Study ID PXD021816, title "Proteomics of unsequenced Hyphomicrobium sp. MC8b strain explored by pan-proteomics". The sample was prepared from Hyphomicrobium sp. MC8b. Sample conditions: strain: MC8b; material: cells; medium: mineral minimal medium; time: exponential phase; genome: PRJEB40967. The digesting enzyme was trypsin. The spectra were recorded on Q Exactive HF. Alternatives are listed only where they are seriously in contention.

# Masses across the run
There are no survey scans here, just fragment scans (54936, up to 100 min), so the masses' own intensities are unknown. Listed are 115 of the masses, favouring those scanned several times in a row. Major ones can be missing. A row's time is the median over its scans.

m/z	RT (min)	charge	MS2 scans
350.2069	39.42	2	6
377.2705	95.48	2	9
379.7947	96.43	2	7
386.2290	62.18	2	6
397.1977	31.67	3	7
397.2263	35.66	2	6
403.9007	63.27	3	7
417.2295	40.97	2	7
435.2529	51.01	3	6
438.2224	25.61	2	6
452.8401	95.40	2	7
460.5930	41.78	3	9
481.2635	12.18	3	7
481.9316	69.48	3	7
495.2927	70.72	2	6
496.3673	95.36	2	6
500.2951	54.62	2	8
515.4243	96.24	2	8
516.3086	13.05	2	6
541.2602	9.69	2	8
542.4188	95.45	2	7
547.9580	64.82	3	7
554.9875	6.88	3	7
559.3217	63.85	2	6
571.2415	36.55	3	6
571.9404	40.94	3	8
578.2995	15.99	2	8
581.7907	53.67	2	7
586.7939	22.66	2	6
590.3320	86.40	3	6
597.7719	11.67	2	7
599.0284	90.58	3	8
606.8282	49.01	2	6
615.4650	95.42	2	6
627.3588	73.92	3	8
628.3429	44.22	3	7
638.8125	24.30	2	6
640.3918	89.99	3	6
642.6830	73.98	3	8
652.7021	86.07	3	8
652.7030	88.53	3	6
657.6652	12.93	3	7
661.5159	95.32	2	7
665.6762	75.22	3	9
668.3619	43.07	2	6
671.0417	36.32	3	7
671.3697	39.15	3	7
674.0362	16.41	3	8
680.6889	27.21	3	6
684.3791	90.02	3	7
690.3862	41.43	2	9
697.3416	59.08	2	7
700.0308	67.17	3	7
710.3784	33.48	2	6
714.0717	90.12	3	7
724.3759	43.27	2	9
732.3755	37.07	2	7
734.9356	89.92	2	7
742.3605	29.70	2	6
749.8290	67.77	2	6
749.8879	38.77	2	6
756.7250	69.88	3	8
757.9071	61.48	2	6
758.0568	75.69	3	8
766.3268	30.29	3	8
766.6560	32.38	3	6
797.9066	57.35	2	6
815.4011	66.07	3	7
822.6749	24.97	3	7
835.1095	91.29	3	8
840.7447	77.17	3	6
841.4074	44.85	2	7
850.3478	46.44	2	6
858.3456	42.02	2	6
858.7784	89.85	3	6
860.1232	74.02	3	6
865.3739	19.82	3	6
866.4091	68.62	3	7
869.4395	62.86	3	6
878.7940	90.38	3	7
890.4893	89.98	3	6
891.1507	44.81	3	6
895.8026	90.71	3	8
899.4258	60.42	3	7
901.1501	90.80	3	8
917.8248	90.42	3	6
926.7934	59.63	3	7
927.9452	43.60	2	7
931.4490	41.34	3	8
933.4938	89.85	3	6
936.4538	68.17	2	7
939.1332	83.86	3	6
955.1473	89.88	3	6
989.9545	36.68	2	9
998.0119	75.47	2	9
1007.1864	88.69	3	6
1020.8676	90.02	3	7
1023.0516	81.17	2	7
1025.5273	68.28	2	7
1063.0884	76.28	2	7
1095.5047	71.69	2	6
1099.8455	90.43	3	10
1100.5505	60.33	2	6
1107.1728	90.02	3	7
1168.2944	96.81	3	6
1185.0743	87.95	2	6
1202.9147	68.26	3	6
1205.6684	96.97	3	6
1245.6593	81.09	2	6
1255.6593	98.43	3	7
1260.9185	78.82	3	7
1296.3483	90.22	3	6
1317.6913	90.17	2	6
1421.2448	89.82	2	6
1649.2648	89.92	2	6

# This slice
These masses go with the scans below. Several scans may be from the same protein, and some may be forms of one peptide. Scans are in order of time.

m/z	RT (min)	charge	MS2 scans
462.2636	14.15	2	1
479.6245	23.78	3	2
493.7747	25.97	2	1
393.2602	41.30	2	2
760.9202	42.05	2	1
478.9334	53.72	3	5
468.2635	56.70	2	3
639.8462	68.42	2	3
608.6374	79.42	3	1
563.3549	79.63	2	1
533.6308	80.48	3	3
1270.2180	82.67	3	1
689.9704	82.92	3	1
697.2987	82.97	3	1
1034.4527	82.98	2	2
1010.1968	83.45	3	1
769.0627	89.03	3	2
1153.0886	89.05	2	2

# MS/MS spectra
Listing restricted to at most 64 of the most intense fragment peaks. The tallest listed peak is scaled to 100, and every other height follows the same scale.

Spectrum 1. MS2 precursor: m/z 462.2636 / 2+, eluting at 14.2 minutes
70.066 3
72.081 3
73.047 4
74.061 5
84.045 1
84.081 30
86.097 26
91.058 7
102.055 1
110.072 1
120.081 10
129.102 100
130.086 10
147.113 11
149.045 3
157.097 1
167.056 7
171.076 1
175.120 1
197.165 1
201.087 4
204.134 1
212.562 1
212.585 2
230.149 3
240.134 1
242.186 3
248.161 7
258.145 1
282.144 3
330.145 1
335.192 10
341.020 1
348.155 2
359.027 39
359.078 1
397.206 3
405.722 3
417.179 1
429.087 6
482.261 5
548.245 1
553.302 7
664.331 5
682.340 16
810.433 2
Candidates, best first:
1. LKEVSGYK 0.75
2. other 0.25
Source protein: histidine kinase (HYPDE_34503, N0B8K4, Hyphomicrobium denitrificans), if the peptide is right
Peak assignments: {"147.113": "y1+", "553.302": "y5+", "682.340": "y6+", "810.433": "y7+", "405.722": "y7++", "242.186": "b2+", "129.102": "y1-H2O+", "130.086": "y1-NH3+", "664.331": "y6-H2O+", "397.206": "y7-NH3++", "72.081": "imm(V)", "84.045": "imm(E-H2O)", "84.081": "imm(K-NH3)", "86.097": "imm(L/I)", "102.055": "imm(E)"}

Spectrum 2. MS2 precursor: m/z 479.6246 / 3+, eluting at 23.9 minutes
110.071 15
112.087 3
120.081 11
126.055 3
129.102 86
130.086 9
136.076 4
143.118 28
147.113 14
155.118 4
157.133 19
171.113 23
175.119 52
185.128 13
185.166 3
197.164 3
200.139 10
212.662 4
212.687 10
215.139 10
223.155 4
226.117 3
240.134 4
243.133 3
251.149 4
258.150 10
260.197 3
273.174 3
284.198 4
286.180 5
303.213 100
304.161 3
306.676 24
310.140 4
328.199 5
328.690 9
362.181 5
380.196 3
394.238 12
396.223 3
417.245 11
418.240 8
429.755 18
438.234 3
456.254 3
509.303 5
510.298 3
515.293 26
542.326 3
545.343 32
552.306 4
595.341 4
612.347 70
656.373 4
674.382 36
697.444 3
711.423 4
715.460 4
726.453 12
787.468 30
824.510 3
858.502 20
Candidates, best first:
1. AKQTLALVPPDKR 0.98
Source protein: Thioredoxin (SAMN04488557_3476, A0A1I7NTU3, Hyphomicrobium facile)
Peak assignments: {"175.119": "y1+", "303.213": "y2+", "418.240": "y3+", "515.293": "y4+", "258.150": "y4++", "612.347": "y5+", "306.676": "y5++", "711.423": "y6+", "824.510": "y7+", "200.139": "b2+", "328.199": "b3+", "542.326": "b5+", "726.453": "b7+", "284.198": "ALV internal", "310.140": "PPD internal", "438.234": "PPDK internal", "112.087": "imm(R-NH3)"}

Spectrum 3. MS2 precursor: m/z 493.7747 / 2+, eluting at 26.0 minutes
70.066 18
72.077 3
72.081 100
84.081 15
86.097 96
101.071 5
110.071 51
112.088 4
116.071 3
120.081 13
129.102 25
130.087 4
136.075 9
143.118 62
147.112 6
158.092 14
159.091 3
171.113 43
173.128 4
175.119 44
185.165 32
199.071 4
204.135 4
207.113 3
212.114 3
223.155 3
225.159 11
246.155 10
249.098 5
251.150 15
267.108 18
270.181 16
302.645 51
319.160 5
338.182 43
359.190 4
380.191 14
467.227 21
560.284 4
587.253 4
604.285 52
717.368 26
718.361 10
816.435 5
Candidates, best first:
1. GLVIHEYR 0.99
Source protein: Ribonuclease T2 (SAMN04488557_2150, A0A1I7NGZ0, Hyphomicrobium facile)
Peak assignments: {"175.119": "y1+", "338.182": "y2+", "467.227": "y3+", "604.285": "y4+", "302.645": "y4++", "717.368": "y5+", "359.190": "y5++", "816.435": "y6+", "171.113": "b2+", "270.181": "b3+", "158.092": "y1-NH3+", "587.253": "y4-NH3+", "143.118": "a2+", "223.155": "IH-CO internal", "249.098": "HE-H2O internal", "251.150": "IH internal", "267.108": "HE internal", "380.191": "IHE internal", "72.081": "imm(V)", "86.097": "imm(L/I)", "110.071": "imm(H)", "112.088": "imm(R-NH3)", "136.075": "imm(Y)"}

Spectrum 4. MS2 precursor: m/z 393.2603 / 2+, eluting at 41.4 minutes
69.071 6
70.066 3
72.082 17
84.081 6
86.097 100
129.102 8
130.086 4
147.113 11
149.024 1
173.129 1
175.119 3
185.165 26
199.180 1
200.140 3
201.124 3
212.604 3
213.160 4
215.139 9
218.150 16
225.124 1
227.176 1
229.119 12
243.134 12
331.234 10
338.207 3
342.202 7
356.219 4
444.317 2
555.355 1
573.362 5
Candidates, best first:
1. ELIVIAK 0.75
2. other 0.25
Source protein: Solute:Na+ symporter, SSS family (SAMN04488557_3536, A0A1I7NU41, Hyphomicrobium facile), if the peptide is right
Peak assignments: {"147.113": "y1+", "218.150": "y2+", "331.234": "y3+", "243.134": "b2+", "356.219": "b3+", "129.102": "y1-H2O+", "130.086": "y1-NH3+", "200.140": "y2-H2O+", "201.124": "y2-NH3+", "225.124": "b2-H2O+", "338.207": "b3-H2O+", "215.139": "a2+", "185.165": "IV-CO internal", "199.180": "LI-CO internal", "213.160": "IV internal", "227.176": "LI internal", "72.082": "imm(V)", "84.081": "imm(K-NH3)", "86.097": "imm(L/I)"}

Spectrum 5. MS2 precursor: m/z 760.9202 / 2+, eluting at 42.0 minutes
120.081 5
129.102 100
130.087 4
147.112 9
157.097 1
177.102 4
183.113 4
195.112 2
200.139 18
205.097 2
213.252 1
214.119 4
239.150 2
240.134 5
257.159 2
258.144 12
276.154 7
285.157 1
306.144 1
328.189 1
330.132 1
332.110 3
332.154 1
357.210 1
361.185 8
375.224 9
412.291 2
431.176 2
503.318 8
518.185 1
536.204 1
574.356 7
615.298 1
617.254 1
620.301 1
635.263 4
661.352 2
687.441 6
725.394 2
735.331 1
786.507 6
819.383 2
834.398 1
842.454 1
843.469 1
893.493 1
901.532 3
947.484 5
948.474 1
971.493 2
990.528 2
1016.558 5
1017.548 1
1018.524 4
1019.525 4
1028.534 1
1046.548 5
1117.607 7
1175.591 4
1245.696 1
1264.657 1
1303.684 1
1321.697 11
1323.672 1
Candidates, best first:
1. AKGFTDDALAK[+14.0157]IEK 0.80
2. other 0.20
Source protein: a variant or close relative of Vitamin B12-dependent ribonucleotide reductase (SAMN04488557_1937, A0A1I7NFM8, Hyphomicrobium facile), if the peptide is right
Peak assignments: {"147.112": "y1+", "276.154": "y2+", "786.507": "y7+", "901.532": "y8+", "1016.558": "y9+", "1117.607": "y10+", "1321.697": "y12+", "661.352": "y12++", "725.394": "y13++", "200.139": "b2+", "257.159": "b3+", "620.301": "b6+", "735.331": "b7+", "129.102": "y1-H2O+", "130.087": "y1-NH3+", "258.144": "y2-H2O+", "1303.684": "y12-H2O+", "183.113": "b2-NH3+", "239.150": "b3-H2O+", "240.134": "b3-NH3+", "306.144": "GFT internal", "332.110": "TDD internal", "120.081": "imm(F)"}

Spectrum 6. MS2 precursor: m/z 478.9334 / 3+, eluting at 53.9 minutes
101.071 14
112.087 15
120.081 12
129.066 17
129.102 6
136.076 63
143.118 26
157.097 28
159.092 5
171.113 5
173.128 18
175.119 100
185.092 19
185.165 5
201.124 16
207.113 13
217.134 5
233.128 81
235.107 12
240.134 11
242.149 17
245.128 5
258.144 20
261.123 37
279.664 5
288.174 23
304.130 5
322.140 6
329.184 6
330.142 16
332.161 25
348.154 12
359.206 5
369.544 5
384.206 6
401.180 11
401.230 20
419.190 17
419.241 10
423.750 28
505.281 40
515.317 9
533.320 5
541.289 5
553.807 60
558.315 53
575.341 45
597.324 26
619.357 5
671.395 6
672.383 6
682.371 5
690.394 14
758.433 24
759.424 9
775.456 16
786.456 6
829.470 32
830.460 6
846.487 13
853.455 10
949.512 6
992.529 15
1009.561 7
Candidates, best first:
1. AGLSPYASIPFRR 0.99
Source protein: Vitamin B12-dependent ribonucleotide reductase (SAMN04488557_1937, A0A1I7NFM8, Hyphomicrobium facile)
Peak assignments: {"175.119": "y1+", "575.341": "y4+", "288.174": "y4++", "775.456": "y6+", "846.487": "y7+", "423.750": "y7++", "1009.561": "y8+", "505.281": "y8++", "553.807": "y9++", "597.324": "y10++", "682.371": "y12++", "129.066": "b2+", "242.149": "b3+", "329.184": "b4+", "558.315": "y4-NH3+", "279.664": "y4-NH3++", "671.395": "y5-NH3+", "758.433": "y6-NH3+", "829.470": "y7-NH3+", "992.529": "y8-NH3+", "101.071": "a2+", "143.118": "GL-CO internal", "157.097": "SP-CO internal", "171.113": "GL internal", "173.128": "LS-CO internal", "185.092": "SP internal", "201.124": "LS internal", "207.113": "YA-CO internal", "217.134": "PF-CO internal", "233.128": "PY-CO internal", "235.107": "YA internal", "240.134": "GLS-H2O internal", "245.128": "PF internal", "258.144": "GLS internal", "261.123": "PY internal", "304.130": "YAS-H2O internal", "322.140": "YAS internal", "330.142": "SPY-H2O internal", "332.161": "PYA internal", "348.154": "SPY internal", "401.230": "PFR internal", "419.190": "SPYA internal", "112.087": "imm(R-NH3)", "120.081": "imm(F)", "136.076": "imm(Y)"}

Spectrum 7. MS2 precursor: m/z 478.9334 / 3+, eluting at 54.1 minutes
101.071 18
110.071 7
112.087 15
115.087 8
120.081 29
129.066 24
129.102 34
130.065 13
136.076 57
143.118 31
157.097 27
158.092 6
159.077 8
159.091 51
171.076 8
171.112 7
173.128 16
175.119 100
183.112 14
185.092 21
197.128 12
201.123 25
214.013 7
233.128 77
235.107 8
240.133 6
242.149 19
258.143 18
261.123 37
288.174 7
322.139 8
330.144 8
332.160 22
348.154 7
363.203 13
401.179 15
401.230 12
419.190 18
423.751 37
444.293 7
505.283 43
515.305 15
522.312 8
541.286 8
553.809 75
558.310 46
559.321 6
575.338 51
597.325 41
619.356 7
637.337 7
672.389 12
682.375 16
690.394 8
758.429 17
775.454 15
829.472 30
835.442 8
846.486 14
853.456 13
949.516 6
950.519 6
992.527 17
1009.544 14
The same precursor as scan 6 and at about the same time. Shared peaks include that scan's y6+, y7+, y7++, y8+, y8++, y9++, y10++ and y12++.
Candidates, best first:
1. AGLSPYASIPFRR 0.99
Source protein: Vitamin B12-dependent ribonucleotide reductase (SAMN04488557_1937, A0A1I7NFM8, Hyphomicrobium facile)
Peak assignments: {"175.119": "y1+", "575.338": "y4+", "288.174": "y4++", "775.454": "y6+", "846.486": "y7+", "423.751": "y7++", "1009.544": "y8+", "505.283": "y8++", "553.809": "y9++", "597.325": "y10++", "682.375": "y12++", "129.066": "b2+", "242.149": "b3+", "158.092": "y1-NH3+", "558.310": "y4-NH3+", "758.429": "y6-NH3+", "829.472": "y7-NH3+", "992.527": "y8-NH3+", "101.071": "a2+", "143.118": "GL-CO internal", "157.097": "SP-CO internal", "159.077": "AS internal", "171.112": "GL internal", "173.128": "LS-CO internal", "183.112": "LS-H2O internal", "185.092": "SP internal", "201.123": "LS internal", "233.128": "PY-CO internal", "235.107": "YA internal", "240.133": "GLS-H2O internal", "258.143": "GLS internal", "261.123": "PY internal", "322.139": "YAS internal", "330.144": "SPY-H2O internal", "332.160": "PYA internal", "348.154": "SPY internal", "401.230": "PFR internal", "419.190": "SPYA internal", "112.087": "imm(R-NH3)", "120.081": "imm(F)", "136.076": "imm(Y)"}

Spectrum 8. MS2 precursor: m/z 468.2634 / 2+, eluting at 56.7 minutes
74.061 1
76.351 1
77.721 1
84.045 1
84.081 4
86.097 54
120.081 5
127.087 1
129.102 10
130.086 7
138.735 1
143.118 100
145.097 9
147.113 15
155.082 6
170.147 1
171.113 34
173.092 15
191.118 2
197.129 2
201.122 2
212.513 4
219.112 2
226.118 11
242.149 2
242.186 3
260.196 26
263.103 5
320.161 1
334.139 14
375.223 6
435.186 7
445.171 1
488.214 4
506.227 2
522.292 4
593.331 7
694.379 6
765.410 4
Candidates, best first:
1. GLATAFDIK 0.99
Source protein: a variant or close relative of Vitamin B12-dependent ribonucleotide reductase (SAMN04488557_1937, A0A1I7NFM8, Hyphomicrobium facile)
Peak assignments: {"147.113": "y1+", "260.196": "y2+", "375.223": "y3+", "522.292": "y4+", "593.331": "y5+", "694.379": "y6+", "765.410": "y7+", "171.113": "b2+", "242.149": "b3+", "129.102": "y1-H2O+", "130.086": "y1-NH3+", "242.186": "y2-H2O+", "143.118": "a2+", "145.097": "AT-CO internal", "155.082": "AT-H2O internal", "173.092": "AT internal", "191.118": "AF-CO internal", "219.112": "AF internal", "263.103": "FD internal", "320.161": "TAF internal", "334.139": "AFD internal", "435.186": "TAFD internal", "74.061": "imm(T)", "84.081": "imm(K-NH3)", "86.097": "imm(L/I)", "120.081": "imm(F)"}

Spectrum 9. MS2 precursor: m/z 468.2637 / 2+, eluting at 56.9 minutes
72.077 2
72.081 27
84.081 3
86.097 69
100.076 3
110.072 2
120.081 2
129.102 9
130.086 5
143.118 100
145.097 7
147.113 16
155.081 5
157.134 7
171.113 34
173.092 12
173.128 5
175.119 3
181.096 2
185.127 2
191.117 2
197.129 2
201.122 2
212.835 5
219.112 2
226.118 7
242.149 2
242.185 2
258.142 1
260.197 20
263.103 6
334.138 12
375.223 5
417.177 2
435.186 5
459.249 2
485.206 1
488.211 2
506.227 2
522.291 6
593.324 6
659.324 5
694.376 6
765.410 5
The same precursor as scan 8 and at about the same time. The peaks in common include scan 8's b3+, y1+, y2+, y3+, y4+, y5+, y6+ and y7+.
Candidates, best first:
1. GLATAFDIK 0.99
Source protein: a variant or close relative of Vitamin B12-dependent ribonucleotide reductase (SAMN04488557_1937, A0A1I7NFM8, Hyphomicrobium facile)
Peak assignments: {"147.113": "y1+", "260.197": "y2+", "375.223": "y3+", "522.291": "y4+", "593.324": "y5+", "694.376": "y6+", "765.410": "y7+", "171.113": "b2+", "242.149": "b3+", "129.102": "y1-H2O+", "130.086": "y1-NH3+", "242.185": "y2-H2O+", "143.118": "a2+", "145.097": "AT-CO internal", "155.081": "AT-H2O internal", "157.134": "LA-CO internal", "173.092": "AT internal", "185.127": "LA internal", "191.117": "AF-CO internal", "219.112": "AF internal", "263.103": "FD internal", "334.138": "AFD internal", "435.186": "TAFD internal", "84.081": "imm(K-NH3)", "86.097": "imm(L/I)", "120.081": "imm(F)"}

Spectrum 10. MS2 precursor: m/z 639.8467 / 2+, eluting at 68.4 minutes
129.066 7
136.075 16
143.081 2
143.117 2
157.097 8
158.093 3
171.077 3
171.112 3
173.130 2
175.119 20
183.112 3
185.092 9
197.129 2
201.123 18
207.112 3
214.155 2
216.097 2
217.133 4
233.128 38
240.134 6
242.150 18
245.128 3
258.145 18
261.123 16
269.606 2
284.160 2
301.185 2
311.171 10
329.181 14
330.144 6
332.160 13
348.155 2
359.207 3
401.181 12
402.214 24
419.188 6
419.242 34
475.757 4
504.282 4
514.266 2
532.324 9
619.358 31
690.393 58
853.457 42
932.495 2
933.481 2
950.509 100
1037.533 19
Against scan 6, the neutral mass is about 156.10 Da lighter. Recurring here: that scan's b2+, b3+, b4+ and y1+. Shifted by that mass, divided by the ion's charge: that scan's y4+ to 419.242 (y3+ here), y6+ to 619.358 (y5+ here), y7+ to 690.393 (y6+ here), y8+ to 853.457 (y7+ here), y9++ to 475.757 (y8++ here).
Candidates, best first:
1. AGLSPYASIPFR 0.99
Source protein: Vitamin B12-dependent ribonucleotide reductase (SAMN04488557_1937, A0A1I7NFM8, Hyphomicrobium facile)
Peak assignments: {"175.119": "y1+", "419.242": "y3+", "532.324": "y4+", "619.358": "y5+", "690.393": "y6+", "853.457": "y7+", "950.509": "y8+", "475.757": "y8++", "1037.533": "y9+", "129.066": "b2+", "242.150": "b3+", "329.181": "b4+", "158.093": "y1-NH3+", "402.214": "y3-NH3+", "932.495": "y8-H2O+", "933.481": "y8-NH3+", "311.171": "b4-H2O+", "214.155": "a3+", "301.185": "a4+", "143.117": "GL-CO internal", "157.097": "SP-CO internal", "171.112": "GL internal", "173.130": "LS-CO internal", "183.112": "LS-H2O internal", "185.092": "SP internal", "201.123": "LS internal", "217.133": "PF-CO internal", "233.128": "PY-CO internal", "240.134": "GLS-H2O internal", "245.128": "PF internal", "258.145": "GLS internal", "261.123": "PY internal", "330.144": "SPY-H2O internal", "332.160": "PYA internal", "348.155": "SPY internal", "136.075": "imm(Y)"}

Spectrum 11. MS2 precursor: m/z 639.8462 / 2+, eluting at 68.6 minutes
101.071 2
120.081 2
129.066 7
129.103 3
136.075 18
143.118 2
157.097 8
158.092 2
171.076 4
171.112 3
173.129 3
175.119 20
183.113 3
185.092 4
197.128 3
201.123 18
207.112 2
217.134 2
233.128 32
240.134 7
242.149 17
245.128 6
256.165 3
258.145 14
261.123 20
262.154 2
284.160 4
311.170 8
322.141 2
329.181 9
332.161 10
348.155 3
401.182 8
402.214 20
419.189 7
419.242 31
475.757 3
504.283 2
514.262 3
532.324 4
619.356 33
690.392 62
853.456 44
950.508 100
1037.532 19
Same precursor as scan 10 and at about the same time. The peaks in common include scan 10's y3+, y4+, y5+, y6+, y7+, y8+, y8++ and y9+.
Candidates, best first:
1. AGLSPYASIPFR 0.99
Source protein: Vitamin B12-dependent ribonucleotide reductase (SAMN04488557_1937, A0A1I7NFM8, Hyphomicrobium facile)
Peak assignments: {"175.119": "y1+", "419.242": "y3+", "532.324": "y4+", "619.356": "y5+", "690.392": "y6+", "853.456": "y7+", "950.508": "y8+", "475.757": "y8++", "1037.532": "y9+", "129.066": "b2+", "242.149": "b3+", "329.181": "b4+", "158.092": "y1-NH3+", "402.214": "y3-NH3+", "311.170": "b4-H2O+", "101.071": "a2+", "143.118": "GL-CO internal", "157.097": "SP-CO internal", "171.112": "GL internal", "173.129": "LS-CO internal", "183.113": "LS-H2O internal", "185.092": "SP internal", "201.123": "LS internal", "217.134": "PF-CO internal", "233.128": "PY-CO internal", "240.134": "GLS-H2O internal", "245.128": "PF internal", "258.145": "GLS internal", "261.123": "PY internal", "322.141": "YAS internal", "332.161": "PYA internal", "348.155": "SPY internal", "419.189": "SPYA internal", "120.081": "imm(F)", "136.075": "imm(Y)"}

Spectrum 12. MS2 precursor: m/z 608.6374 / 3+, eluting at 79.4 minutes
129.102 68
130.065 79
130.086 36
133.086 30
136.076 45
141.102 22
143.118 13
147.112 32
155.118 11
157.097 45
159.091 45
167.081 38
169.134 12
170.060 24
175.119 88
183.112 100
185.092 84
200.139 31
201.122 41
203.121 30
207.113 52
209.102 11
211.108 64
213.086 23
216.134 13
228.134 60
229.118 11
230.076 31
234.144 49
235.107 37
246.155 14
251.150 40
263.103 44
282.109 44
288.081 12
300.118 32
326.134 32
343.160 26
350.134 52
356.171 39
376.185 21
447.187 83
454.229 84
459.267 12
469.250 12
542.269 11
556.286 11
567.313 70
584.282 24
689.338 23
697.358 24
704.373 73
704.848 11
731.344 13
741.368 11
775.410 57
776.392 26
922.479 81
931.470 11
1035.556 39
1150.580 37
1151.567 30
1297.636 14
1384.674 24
Candidates, best first: no peptide assigned

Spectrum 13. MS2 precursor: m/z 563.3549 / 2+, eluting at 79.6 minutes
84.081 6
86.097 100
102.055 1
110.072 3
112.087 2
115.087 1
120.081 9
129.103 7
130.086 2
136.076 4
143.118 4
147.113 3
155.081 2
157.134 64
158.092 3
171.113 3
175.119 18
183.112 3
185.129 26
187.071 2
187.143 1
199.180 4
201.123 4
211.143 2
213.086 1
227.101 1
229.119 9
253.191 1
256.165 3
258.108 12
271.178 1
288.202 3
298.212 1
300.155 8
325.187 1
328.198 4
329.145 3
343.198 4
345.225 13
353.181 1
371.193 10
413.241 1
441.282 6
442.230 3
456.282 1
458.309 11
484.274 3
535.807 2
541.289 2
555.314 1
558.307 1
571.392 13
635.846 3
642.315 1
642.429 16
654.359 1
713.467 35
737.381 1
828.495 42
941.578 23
Candidates, best first:
1. ALIDAAILGIR 0.99
Source protein: histidine kinase (HYPDE_34503, N0B8K4, Hyphomicrobium denitrificans)
Peak assignments: {"175.119": "y1+", "288.202": "y2+", "345.225": "y3+", "458.309": "y4+", "571.392": "y5+", "642.429": "y6+", "713.467": "y7+", "828.495": "y8+", "941.578": "y9+", "185.129": "b2+", "298.212": "b3+", "413.241": "b4+", "484.274": "b5+", "555.314": "b6+", "158.092": "y1-NH3+", "271.178": "y2-NH3+", "328.198": "y3-NH3+", "441.282": "y4-NH3+", "157.134": "a2+", "456.282": "a5+", "143.118": "LG-CO internal", "171.113": "LG internal", "187.071": "DA internal", "201.123": "ID-CO internal", "229.119": "ID internal", "256.165": "AAI internal", "258.108": "DAA internal", "300.155": "IDA internal", "371.193": "IDAA internal", "86.097": "imm(L/I)", "112.087": "imm(R-NH3)"}

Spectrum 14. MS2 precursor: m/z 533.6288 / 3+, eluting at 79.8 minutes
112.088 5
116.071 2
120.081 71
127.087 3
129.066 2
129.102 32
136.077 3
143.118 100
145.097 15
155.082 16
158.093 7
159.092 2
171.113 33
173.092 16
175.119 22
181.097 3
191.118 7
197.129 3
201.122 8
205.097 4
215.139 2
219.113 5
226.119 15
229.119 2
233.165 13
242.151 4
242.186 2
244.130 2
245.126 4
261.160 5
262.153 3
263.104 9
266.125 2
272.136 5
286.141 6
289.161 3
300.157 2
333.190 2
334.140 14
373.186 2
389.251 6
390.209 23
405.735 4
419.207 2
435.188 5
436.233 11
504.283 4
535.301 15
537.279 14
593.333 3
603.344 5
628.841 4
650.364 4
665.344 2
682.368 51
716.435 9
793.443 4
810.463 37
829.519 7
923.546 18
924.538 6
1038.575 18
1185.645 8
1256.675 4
Against scan 9, this peptide measures about 663.35 Da heavier. The peaks in common include that scan's b2+ and b3+. Shifted by that mass: scan 9's y1+ to 810.463 (y6+ here), y2+ to 923.546 (y7+ here), y3+ to 1038.575 (y8+ here), y4+ to 1185.645 (y9+ here), y5+ to 1256.675 (y10+ here).
Candidates, best first:
1. GLATAFDIKFVFNR 0.99
Source protein: a variant or close relative of Vitamin B12-dependent ribonucleotide reductase (SAMN04488557_1937, A0A1I7NFM8, Hyphomicrobium facile)
Peak assignments: {"175.119": "y1+", "289.161": "y2+", "436.233": "y3+", "535.301": "y4+", "682.368": "y5+", "810.463": "y6+", "405.735": "y6++", "923.546": "y7+", "1038.575": "y8+", "1185.645": "y9+", "593.333": "y9++", "1256.675": "y10+", "628.841": "y10++", "171.113": "b2+", "242.151": "b3+", "158.093": "y1-NH3+", "272.136": "y2-NH3+", "419.207": "y3-NH3+", "665.344": "y5-NH3+", "793.443": "y6-NH3+", "143.118": "a2+", "145.097": "AT-CO internal", "155.082": "AT-H2O internal", "173.092": "AT internal", "191.118": "AF-CO internal", "201.122": "DI-CO internal", "219.113": "AF internal", "226.119": "ATA-H2O internal", "229.119": "DI internal", "242.186": "IK internal", "244.130": "ATA internal", "263.104": "FD internal", "334.140": "AFD internal", "435.188": "TAFD internal", "504.283": "FDIK internal", "112.088": "imm(R-NH3)", "120.081": "imm(F)"}

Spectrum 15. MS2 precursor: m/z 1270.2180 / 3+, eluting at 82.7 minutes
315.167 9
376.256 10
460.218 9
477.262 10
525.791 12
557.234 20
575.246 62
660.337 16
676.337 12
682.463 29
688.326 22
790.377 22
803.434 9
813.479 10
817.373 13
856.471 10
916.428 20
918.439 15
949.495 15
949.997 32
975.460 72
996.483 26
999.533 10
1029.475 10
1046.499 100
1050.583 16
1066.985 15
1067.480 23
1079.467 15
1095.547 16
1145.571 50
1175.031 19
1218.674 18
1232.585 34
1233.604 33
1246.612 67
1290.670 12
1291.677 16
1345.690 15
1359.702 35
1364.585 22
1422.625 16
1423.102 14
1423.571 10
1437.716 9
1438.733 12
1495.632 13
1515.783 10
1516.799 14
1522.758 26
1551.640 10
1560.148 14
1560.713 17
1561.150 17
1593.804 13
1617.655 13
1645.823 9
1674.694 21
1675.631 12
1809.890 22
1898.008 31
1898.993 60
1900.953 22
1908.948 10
Candidates, best first:
1. QGYNDIQFDTYDTDWDSEAYLTVAGQNSNNSVR with a sodium ion in place of a proton (+21.982 Da) (unlocalised) 0.40
2. other 0.60
Source protein: a variant or close relative of Vitamin B12-dependent ribonucleotide reductase (SAMN04488557_1937, A0A1I7NFM8, Hyphomicrobium facile), if the peptide is right
Peak assignments: {"676.337": "y6+", "790.377": "y7+", "918.439": "y8+", "975.460": "y9+", "1046.499": "y10+", "1145.571": "y11+", "1246.612": "y12+", "1359.702": "y13+", "1522.758": "y14+", "1593.804": "y15+", "1809.890": "y17+", "1066.985": "y19++", "1175.031": "y21++", "1364.585": "y24++", "1495.632": "y26++", "1029.475": "y10-NH3+", "1067.480": "y19++ iso1"}

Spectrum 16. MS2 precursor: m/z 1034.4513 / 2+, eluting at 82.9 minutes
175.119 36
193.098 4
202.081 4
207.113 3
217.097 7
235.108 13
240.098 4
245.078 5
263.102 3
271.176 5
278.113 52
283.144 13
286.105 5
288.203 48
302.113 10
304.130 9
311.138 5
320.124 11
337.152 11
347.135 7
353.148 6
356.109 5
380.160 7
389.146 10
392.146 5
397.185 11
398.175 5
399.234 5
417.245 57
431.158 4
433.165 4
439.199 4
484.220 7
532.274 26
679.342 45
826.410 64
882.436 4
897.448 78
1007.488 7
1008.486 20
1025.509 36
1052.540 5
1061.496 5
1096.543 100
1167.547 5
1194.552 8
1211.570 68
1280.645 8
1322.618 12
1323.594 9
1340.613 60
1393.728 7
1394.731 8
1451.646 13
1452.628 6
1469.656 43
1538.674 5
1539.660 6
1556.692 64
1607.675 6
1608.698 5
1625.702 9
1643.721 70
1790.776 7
Candidates, best first:
1. GGYFSSEEDAQAFFDEIR 0.99
Source protein: a variant or close relative of Vitamin B12-dependent ribonucleotide reductase (SAMN04488557_1937, A0A1I7NFM8, Hyphomicrobium facile)
Peak assignments: {"175.119": "y1+", "288.203": "y2+", "417.245": "y3+", "532.274": "y4+", "679.342": "y5+", "826.410": "y6+", "897.448": "y7+", "1025.509": "y8+", "1096.543": "y9+", "1211.570": "y10+", "1340.613": "y11+", "1469.656": "y12+", "1556.692": "y13+", "1643.721": "y14+", "1790.776": "y15+", "278.113": "b3+", "271.176": "y2-NH3+", "399.234": "y3-H2O+", "1007.488": "y8-H2O+", "1008.486": "y8-NH3+", "1194.552": "y10-NH3+", "1323.594": "y11-NH3+", "1451.646": "y12-H2O+", "1452.628": "y12-NH3+", "1538.674": "y13-H2O+", "1539.660": "y13-NH3+", "1625.702": "y14-H2O+", "207.113": "FS-CO internal", "217.097": "FS-H2O internal", "235.108": "FS internal", "245.078": "ED internal", "263.102": "FD internal", "283.144": "YF-CO internal", "311.138": "YF internal", "392.146": "FDE internal"}

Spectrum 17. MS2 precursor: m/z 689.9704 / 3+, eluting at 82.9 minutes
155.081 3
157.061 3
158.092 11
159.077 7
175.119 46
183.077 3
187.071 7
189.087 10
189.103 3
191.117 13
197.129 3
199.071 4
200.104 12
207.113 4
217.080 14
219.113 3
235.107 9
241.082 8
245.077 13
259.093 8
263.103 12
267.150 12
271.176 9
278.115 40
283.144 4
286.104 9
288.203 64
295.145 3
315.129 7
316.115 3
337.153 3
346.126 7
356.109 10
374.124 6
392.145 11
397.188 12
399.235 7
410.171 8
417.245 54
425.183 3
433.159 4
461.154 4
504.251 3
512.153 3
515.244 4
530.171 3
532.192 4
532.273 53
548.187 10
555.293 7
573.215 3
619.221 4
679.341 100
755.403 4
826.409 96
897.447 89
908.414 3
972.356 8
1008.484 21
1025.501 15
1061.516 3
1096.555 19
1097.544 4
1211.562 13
Same neutral mass as scan 16, in a different charge state and at about the same time. Recurring here: that scan's y2+, y3+, y4+, y5+, y6+, y7+, y8+ and y10+.
Candidates, best first:
1. GGYFSSEEDAQAFFDEIR 0.99
Source protein: a variant or close relative of Vitamin B12-dependent ribonucleotide reductase (SAMN04488557_1937, A0A1I7NFM8, Hyphomicrobium facile)
Peak assignments: {"175.119": "y1+", "288.203": "y2+", "417.245": "y3+", "532.273": "y4+", "679.341": "y5+", "826.409": "y6+", "897.447": "y7+", "1025.501": "y8+", "1211.562": "y10+", "278.115": "b3+", "425.183": "b4+", "972.356": "b9+", "158.092": "y1-NH3+", "271.176": "y2-NH3+", "399.235": "y3-H2O+", "515.244": "y4-NH3+", "1008.484": "y8-NH3+", "504.251": "y8-H2O++", "397.188": "a4+", "159.077": "DA-CO internal", "187.071": "DA internal", "189.087": "SE-CO internal", "191.117": "AF-CO internal", "199.071": "SE-H2O internal", "200.104": "AQ internal", "207.113": "FS-CO internal", "217.080": "SE internal", "219.113": "AF internal", "235.107": "FS internal", "241.082": "EE-H2O internal", "245.077": "ED internal", "259.093": "EE internal", "263.103": "FD internal", "267.150": "FF-CO internal", "295.145": "FF internal", "315.129": "DAQ internal", "316.115": "EDA internal", "346.126": "SEE internal", "392.145": "FDE internal", "410.171": "FFD internal", "433.159": "SSEE internal", "461.154": "SEED internal"}

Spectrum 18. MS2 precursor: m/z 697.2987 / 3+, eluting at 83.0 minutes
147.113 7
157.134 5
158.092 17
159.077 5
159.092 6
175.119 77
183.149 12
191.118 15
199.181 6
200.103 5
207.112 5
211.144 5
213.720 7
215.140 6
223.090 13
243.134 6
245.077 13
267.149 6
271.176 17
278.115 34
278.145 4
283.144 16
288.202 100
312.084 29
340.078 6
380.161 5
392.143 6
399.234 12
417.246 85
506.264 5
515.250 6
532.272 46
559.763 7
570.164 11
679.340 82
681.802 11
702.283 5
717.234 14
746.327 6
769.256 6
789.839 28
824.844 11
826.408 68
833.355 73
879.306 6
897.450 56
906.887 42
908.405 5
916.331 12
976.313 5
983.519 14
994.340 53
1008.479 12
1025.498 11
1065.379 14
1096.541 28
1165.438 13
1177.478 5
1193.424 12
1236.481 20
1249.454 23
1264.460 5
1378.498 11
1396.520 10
Against scan 17, the neutral mass is about 21.98 Da heavier. Shared peaks include that scan's y1+, y2+, y3+, y4+, y5+, y6+, y7+ and y8+. Shifted by that mass: scan 17's b9+ to 994.340.
Candidates, best first:
1. GGYFSSEEDAQAFFDEIR, carrying a sodium ion in place of a proton (+21.982 Da) at an undetermined site 0.90
Source protein: a variant or close relative of Vitamin B12-dependent ribonucleotide reductase (SAMN04488557_1937, A0A1I7NFM8, Hyphomicrobium facile)
Peak assignments: {"175.119": "y1+", "288.202": "y2+", "417.246": "y3+", "532.272": "y4+", "679.340": "y5+", "826.408": "y6+", "897.450": "y7+", "1025.498": "y8+", "1096.541": "y9+", "681.802": "y11++", "746.327": "y12++", "789.839": "y13++", "833.355": "y14++", "906.887": "y15++", "278.115": "b3+", "994.340": "b9+", "1065.379": "b10+", "1193.424": "b11+", "1264.460": "b12+", "158.092": "y1-NH3+", "271.176": "y2-NH3+", "399.234": "y3-H2O+", "515.250": "y4-NH3+", "1008.479": "y8-NH3+", "824.844": "y14-NH3++", "1165.438": "a11+", "1236.481": "a12+", "200.103": "AQ internal", "215.140": "EI-CO internal", "243.134": "EI internal", "245.077": "DE internal", "392.143": "FDE internal"}

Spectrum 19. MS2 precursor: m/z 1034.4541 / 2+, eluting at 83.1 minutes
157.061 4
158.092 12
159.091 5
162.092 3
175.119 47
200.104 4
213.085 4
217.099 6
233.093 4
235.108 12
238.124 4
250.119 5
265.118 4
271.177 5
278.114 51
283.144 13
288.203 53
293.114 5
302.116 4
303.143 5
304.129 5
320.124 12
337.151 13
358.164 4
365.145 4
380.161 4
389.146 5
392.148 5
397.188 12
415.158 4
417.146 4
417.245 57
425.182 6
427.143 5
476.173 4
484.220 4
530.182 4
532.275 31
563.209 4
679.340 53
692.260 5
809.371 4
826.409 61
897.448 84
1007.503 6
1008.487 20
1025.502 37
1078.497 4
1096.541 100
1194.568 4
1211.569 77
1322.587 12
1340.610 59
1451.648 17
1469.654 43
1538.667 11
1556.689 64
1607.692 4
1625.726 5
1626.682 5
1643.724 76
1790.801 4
The same neutral mass as scan 17, at another charge and at about the same time. Shared peaks include scan 17's y2+, y3+, y4+, y5+, y6+, y7+, y8+ and y10+.
Candidates, best first:
1. GGYFSSEEDAQAFFDEIR 0.99
Source protein: a variant or close relative of Vitamin B12-dependent ribonucleotide reductase (SAMN04488557_1937, A0A1I7NFM8, Hyphomicrobium facile)
Peak assignments: {"175.119": "y1+", "288.203": "y2+", "417.245": "y3+", "532.275": "y4+", "679.340": "y5+", "826.409": "y6+", "897.448": "y7+", "1025.502": "y8+", "1096.541": "y9+", "1211.569": "y10+", "1340.610": "y11+", "1469.654": "y12+", "1556.689": "y13+", "1643.724": "y14+", "1790.801": "y15+", "278.114": "b3+", "425.182": "b4+", "158.092": "y1-NH3+", "271.177": "y2-NH3+", "1007.503": "y8-H2O+", "1008.487": "y8-NH3+", "1451.648": "y12-H2O+", "1538.667": "y13-H2O+", "1626.682": "y14-NH3+", "250.119": "a3+", "397.188": "a4+", "200.104": "AQ internal", "217.099": "FS-H2O internal", "235.108": "FS internal", "358.164": "DEI internal", "392.148": "FDE internal"}

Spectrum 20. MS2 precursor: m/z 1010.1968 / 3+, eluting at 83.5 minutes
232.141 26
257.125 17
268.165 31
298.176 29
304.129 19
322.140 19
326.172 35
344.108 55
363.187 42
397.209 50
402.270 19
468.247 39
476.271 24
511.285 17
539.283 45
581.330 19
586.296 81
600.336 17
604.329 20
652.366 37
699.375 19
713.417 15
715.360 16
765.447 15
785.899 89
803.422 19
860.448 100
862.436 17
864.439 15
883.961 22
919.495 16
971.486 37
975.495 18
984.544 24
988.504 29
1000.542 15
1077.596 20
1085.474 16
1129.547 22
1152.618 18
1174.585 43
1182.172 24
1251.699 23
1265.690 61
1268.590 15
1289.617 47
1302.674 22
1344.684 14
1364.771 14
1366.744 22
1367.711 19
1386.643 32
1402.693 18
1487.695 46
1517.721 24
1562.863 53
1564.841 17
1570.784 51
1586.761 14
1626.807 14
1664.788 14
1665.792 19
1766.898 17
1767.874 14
Candidates, best first:
1. QPVEAAIAAGKDVLFDIDWQGAQQLSEK with an M+1 precursor 0.80
2. Q[+0.9840]PVEAAIAAGKDVLFDIDWQGAQQLSEK 0.10
Peak assignments for the leading candidate: {"363.187": "y3+", "476.271": "y4+", "604.329": "y5+", "803.422": "y7+", "860.448": "y8+", "988.504": "y9+", "1174.585": "y10+", "1289.617": "y11+", "1402.693": "y12+", "1517.721": "y13+", "1664.788": "y14+", "715.360": "y6-NH3+", "971.486": "y9-NH3+", "257.125": "QGA internal", "326.172": "PVE internal", "397.209": "PVEA internal", "468.247": "PVEAA internal", "581.330": "PVEAAI internal", "1665.792": "y14+ iso1"}

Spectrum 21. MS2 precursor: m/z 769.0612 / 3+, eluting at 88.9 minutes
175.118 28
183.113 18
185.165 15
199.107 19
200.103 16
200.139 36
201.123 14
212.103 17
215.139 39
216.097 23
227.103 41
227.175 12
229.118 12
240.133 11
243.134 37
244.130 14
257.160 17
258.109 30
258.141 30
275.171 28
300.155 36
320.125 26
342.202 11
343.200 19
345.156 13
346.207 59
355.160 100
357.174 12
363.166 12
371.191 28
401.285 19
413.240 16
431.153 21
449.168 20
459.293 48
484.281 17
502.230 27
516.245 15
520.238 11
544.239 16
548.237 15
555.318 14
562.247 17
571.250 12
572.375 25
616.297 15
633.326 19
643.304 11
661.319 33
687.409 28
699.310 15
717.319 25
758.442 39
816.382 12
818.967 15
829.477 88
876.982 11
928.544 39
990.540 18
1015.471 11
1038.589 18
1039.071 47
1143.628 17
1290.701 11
Candidates, best first: not identified

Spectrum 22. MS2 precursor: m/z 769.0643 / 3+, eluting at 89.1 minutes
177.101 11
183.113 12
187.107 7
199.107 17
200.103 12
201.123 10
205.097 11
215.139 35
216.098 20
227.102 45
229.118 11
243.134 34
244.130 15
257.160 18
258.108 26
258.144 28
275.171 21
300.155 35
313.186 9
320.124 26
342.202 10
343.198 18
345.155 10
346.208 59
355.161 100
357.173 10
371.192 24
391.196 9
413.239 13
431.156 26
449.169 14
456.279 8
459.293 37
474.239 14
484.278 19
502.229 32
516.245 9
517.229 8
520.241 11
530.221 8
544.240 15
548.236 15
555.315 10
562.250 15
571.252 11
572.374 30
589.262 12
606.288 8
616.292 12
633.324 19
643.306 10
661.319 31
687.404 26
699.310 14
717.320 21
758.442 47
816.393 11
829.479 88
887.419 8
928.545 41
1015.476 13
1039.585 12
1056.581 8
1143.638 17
Candidates, best first: not identified

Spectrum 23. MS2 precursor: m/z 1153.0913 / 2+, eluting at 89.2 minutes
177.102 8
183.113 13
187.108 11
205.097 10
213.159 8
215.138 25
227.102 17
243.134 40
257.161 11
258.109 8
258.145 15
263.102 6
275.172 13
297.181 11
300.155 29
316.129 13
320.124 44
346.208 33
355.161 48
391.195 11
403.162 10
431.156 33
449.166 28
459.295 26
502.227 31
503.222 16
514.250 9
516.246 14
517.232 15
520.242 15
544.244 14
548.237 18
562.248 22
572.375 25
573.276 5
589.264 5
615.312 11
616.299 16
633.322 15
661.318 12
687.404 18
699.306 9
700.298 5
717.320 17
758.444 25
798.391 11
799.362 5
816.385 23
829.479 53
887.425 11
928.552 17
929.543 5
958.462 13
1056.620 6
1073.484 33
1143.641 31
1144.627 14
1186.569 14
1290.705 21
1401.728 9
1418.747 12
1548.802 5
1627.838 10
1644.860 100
Candidates, best first: not identified

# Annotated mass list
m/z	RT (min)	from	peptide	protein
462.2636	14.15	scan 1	LKEVSGYK (uncertain)	histidine kinase (N0B8K4), if the peptide is right
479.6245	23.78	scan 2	AKQTLALVPPDKR	Thioredoxin (A0A1I7NTU3)
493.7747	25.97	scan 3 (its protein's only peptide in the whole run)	GLVIHEYR	Ribonuclease T2 (A0A1I7NGZ0) (rests on one peptide)
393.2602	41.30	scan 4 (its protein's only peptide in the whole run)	ELIVIAK (uncertain)	Solute:Na+ symporter, SSS family (A0A1I7NU41), if the peptide is right (rests on one peptide)
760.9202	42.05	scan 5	AKGFTDDALAK[+14.0157]IEK (uncertain)	a variant or close relative of Vitamin B12-dependent ribonucleotide reductase (A0A1I7NFM8), if the peptide is right
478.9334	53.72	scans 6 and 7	AGLSPYASIPFRR	Vitamin B12-dependent ribonucleotide reductase (A0A1I7NFM8)
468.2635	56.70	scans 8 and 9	GLATAFDIK	a variant or close relative of Vitamin B12-dependent ribonucleotide reductase (A0A1I7NFM8)
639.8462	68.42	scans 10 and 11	AGLSPYASIPFR	Vitamin B12-dependent ribonucleotide reductase (A0A1I7NFM8)
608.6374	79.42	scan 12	unassigned	-
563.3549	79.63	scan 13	ALIDAAILGIR	histidine kinase (N0B8K4)
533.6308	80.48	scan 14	GLATAFDIKFVFNR	a variant or close relative of Vitamin B12-dependent ribonucleotide reductase (A0A1I7NFM8)
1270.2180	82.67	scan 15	QGYNDIQFDTYDTDWDSEAYLTVAGQNSNNSVR and a sodium ion in place of a proton (+21.982 Da), position not fixed by the fragments (only a guess)	a variant or close relative of Vitamin B12-dependent ribonucleotide reductase (A0A1I7NFM8), if the peptide is right
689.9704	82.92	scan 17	GGYFSSEEDAQAFFDEIR	a variant or close relative of Vitamin B12-dependent ribonucleotide reductase (A0A1I7NFM8)
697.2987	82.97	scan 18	GGYFSSEEDAQAFFDEIR, carrying a sodium ion in place of a proton (+21.982 Da) at an undetermined site	a variant or close relative of Vitamin B12-dependent ribonucleotide reductase (A0A1I7NFM8)
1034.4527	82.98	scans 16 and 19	GGYFSSEEDAQAFFDEIR	a variant or close relative of Vitamin B12-dependent ribonucleotide reductase (A0A1I7NFM8)
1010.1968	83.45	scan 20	QPVEAAIAAGKDVLFDIDWQGAQQLSEK with an M+1 precursor (uncertain)	-
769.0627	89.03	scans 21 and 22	unassigned	-
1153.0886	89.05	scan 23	unassigned	-

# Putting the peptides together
- Scans 6, 7, 8, 9, 10, 11, 14, 16, 17, 18 and 19: 5 peptides of Vitamin B12-dependent ribonucleotide reductase (SAMN04488557_1937, A0A1I7NFM8, Hyphomicrobium facile) or of its close relatives. Scans 5 and 15 may belong here too.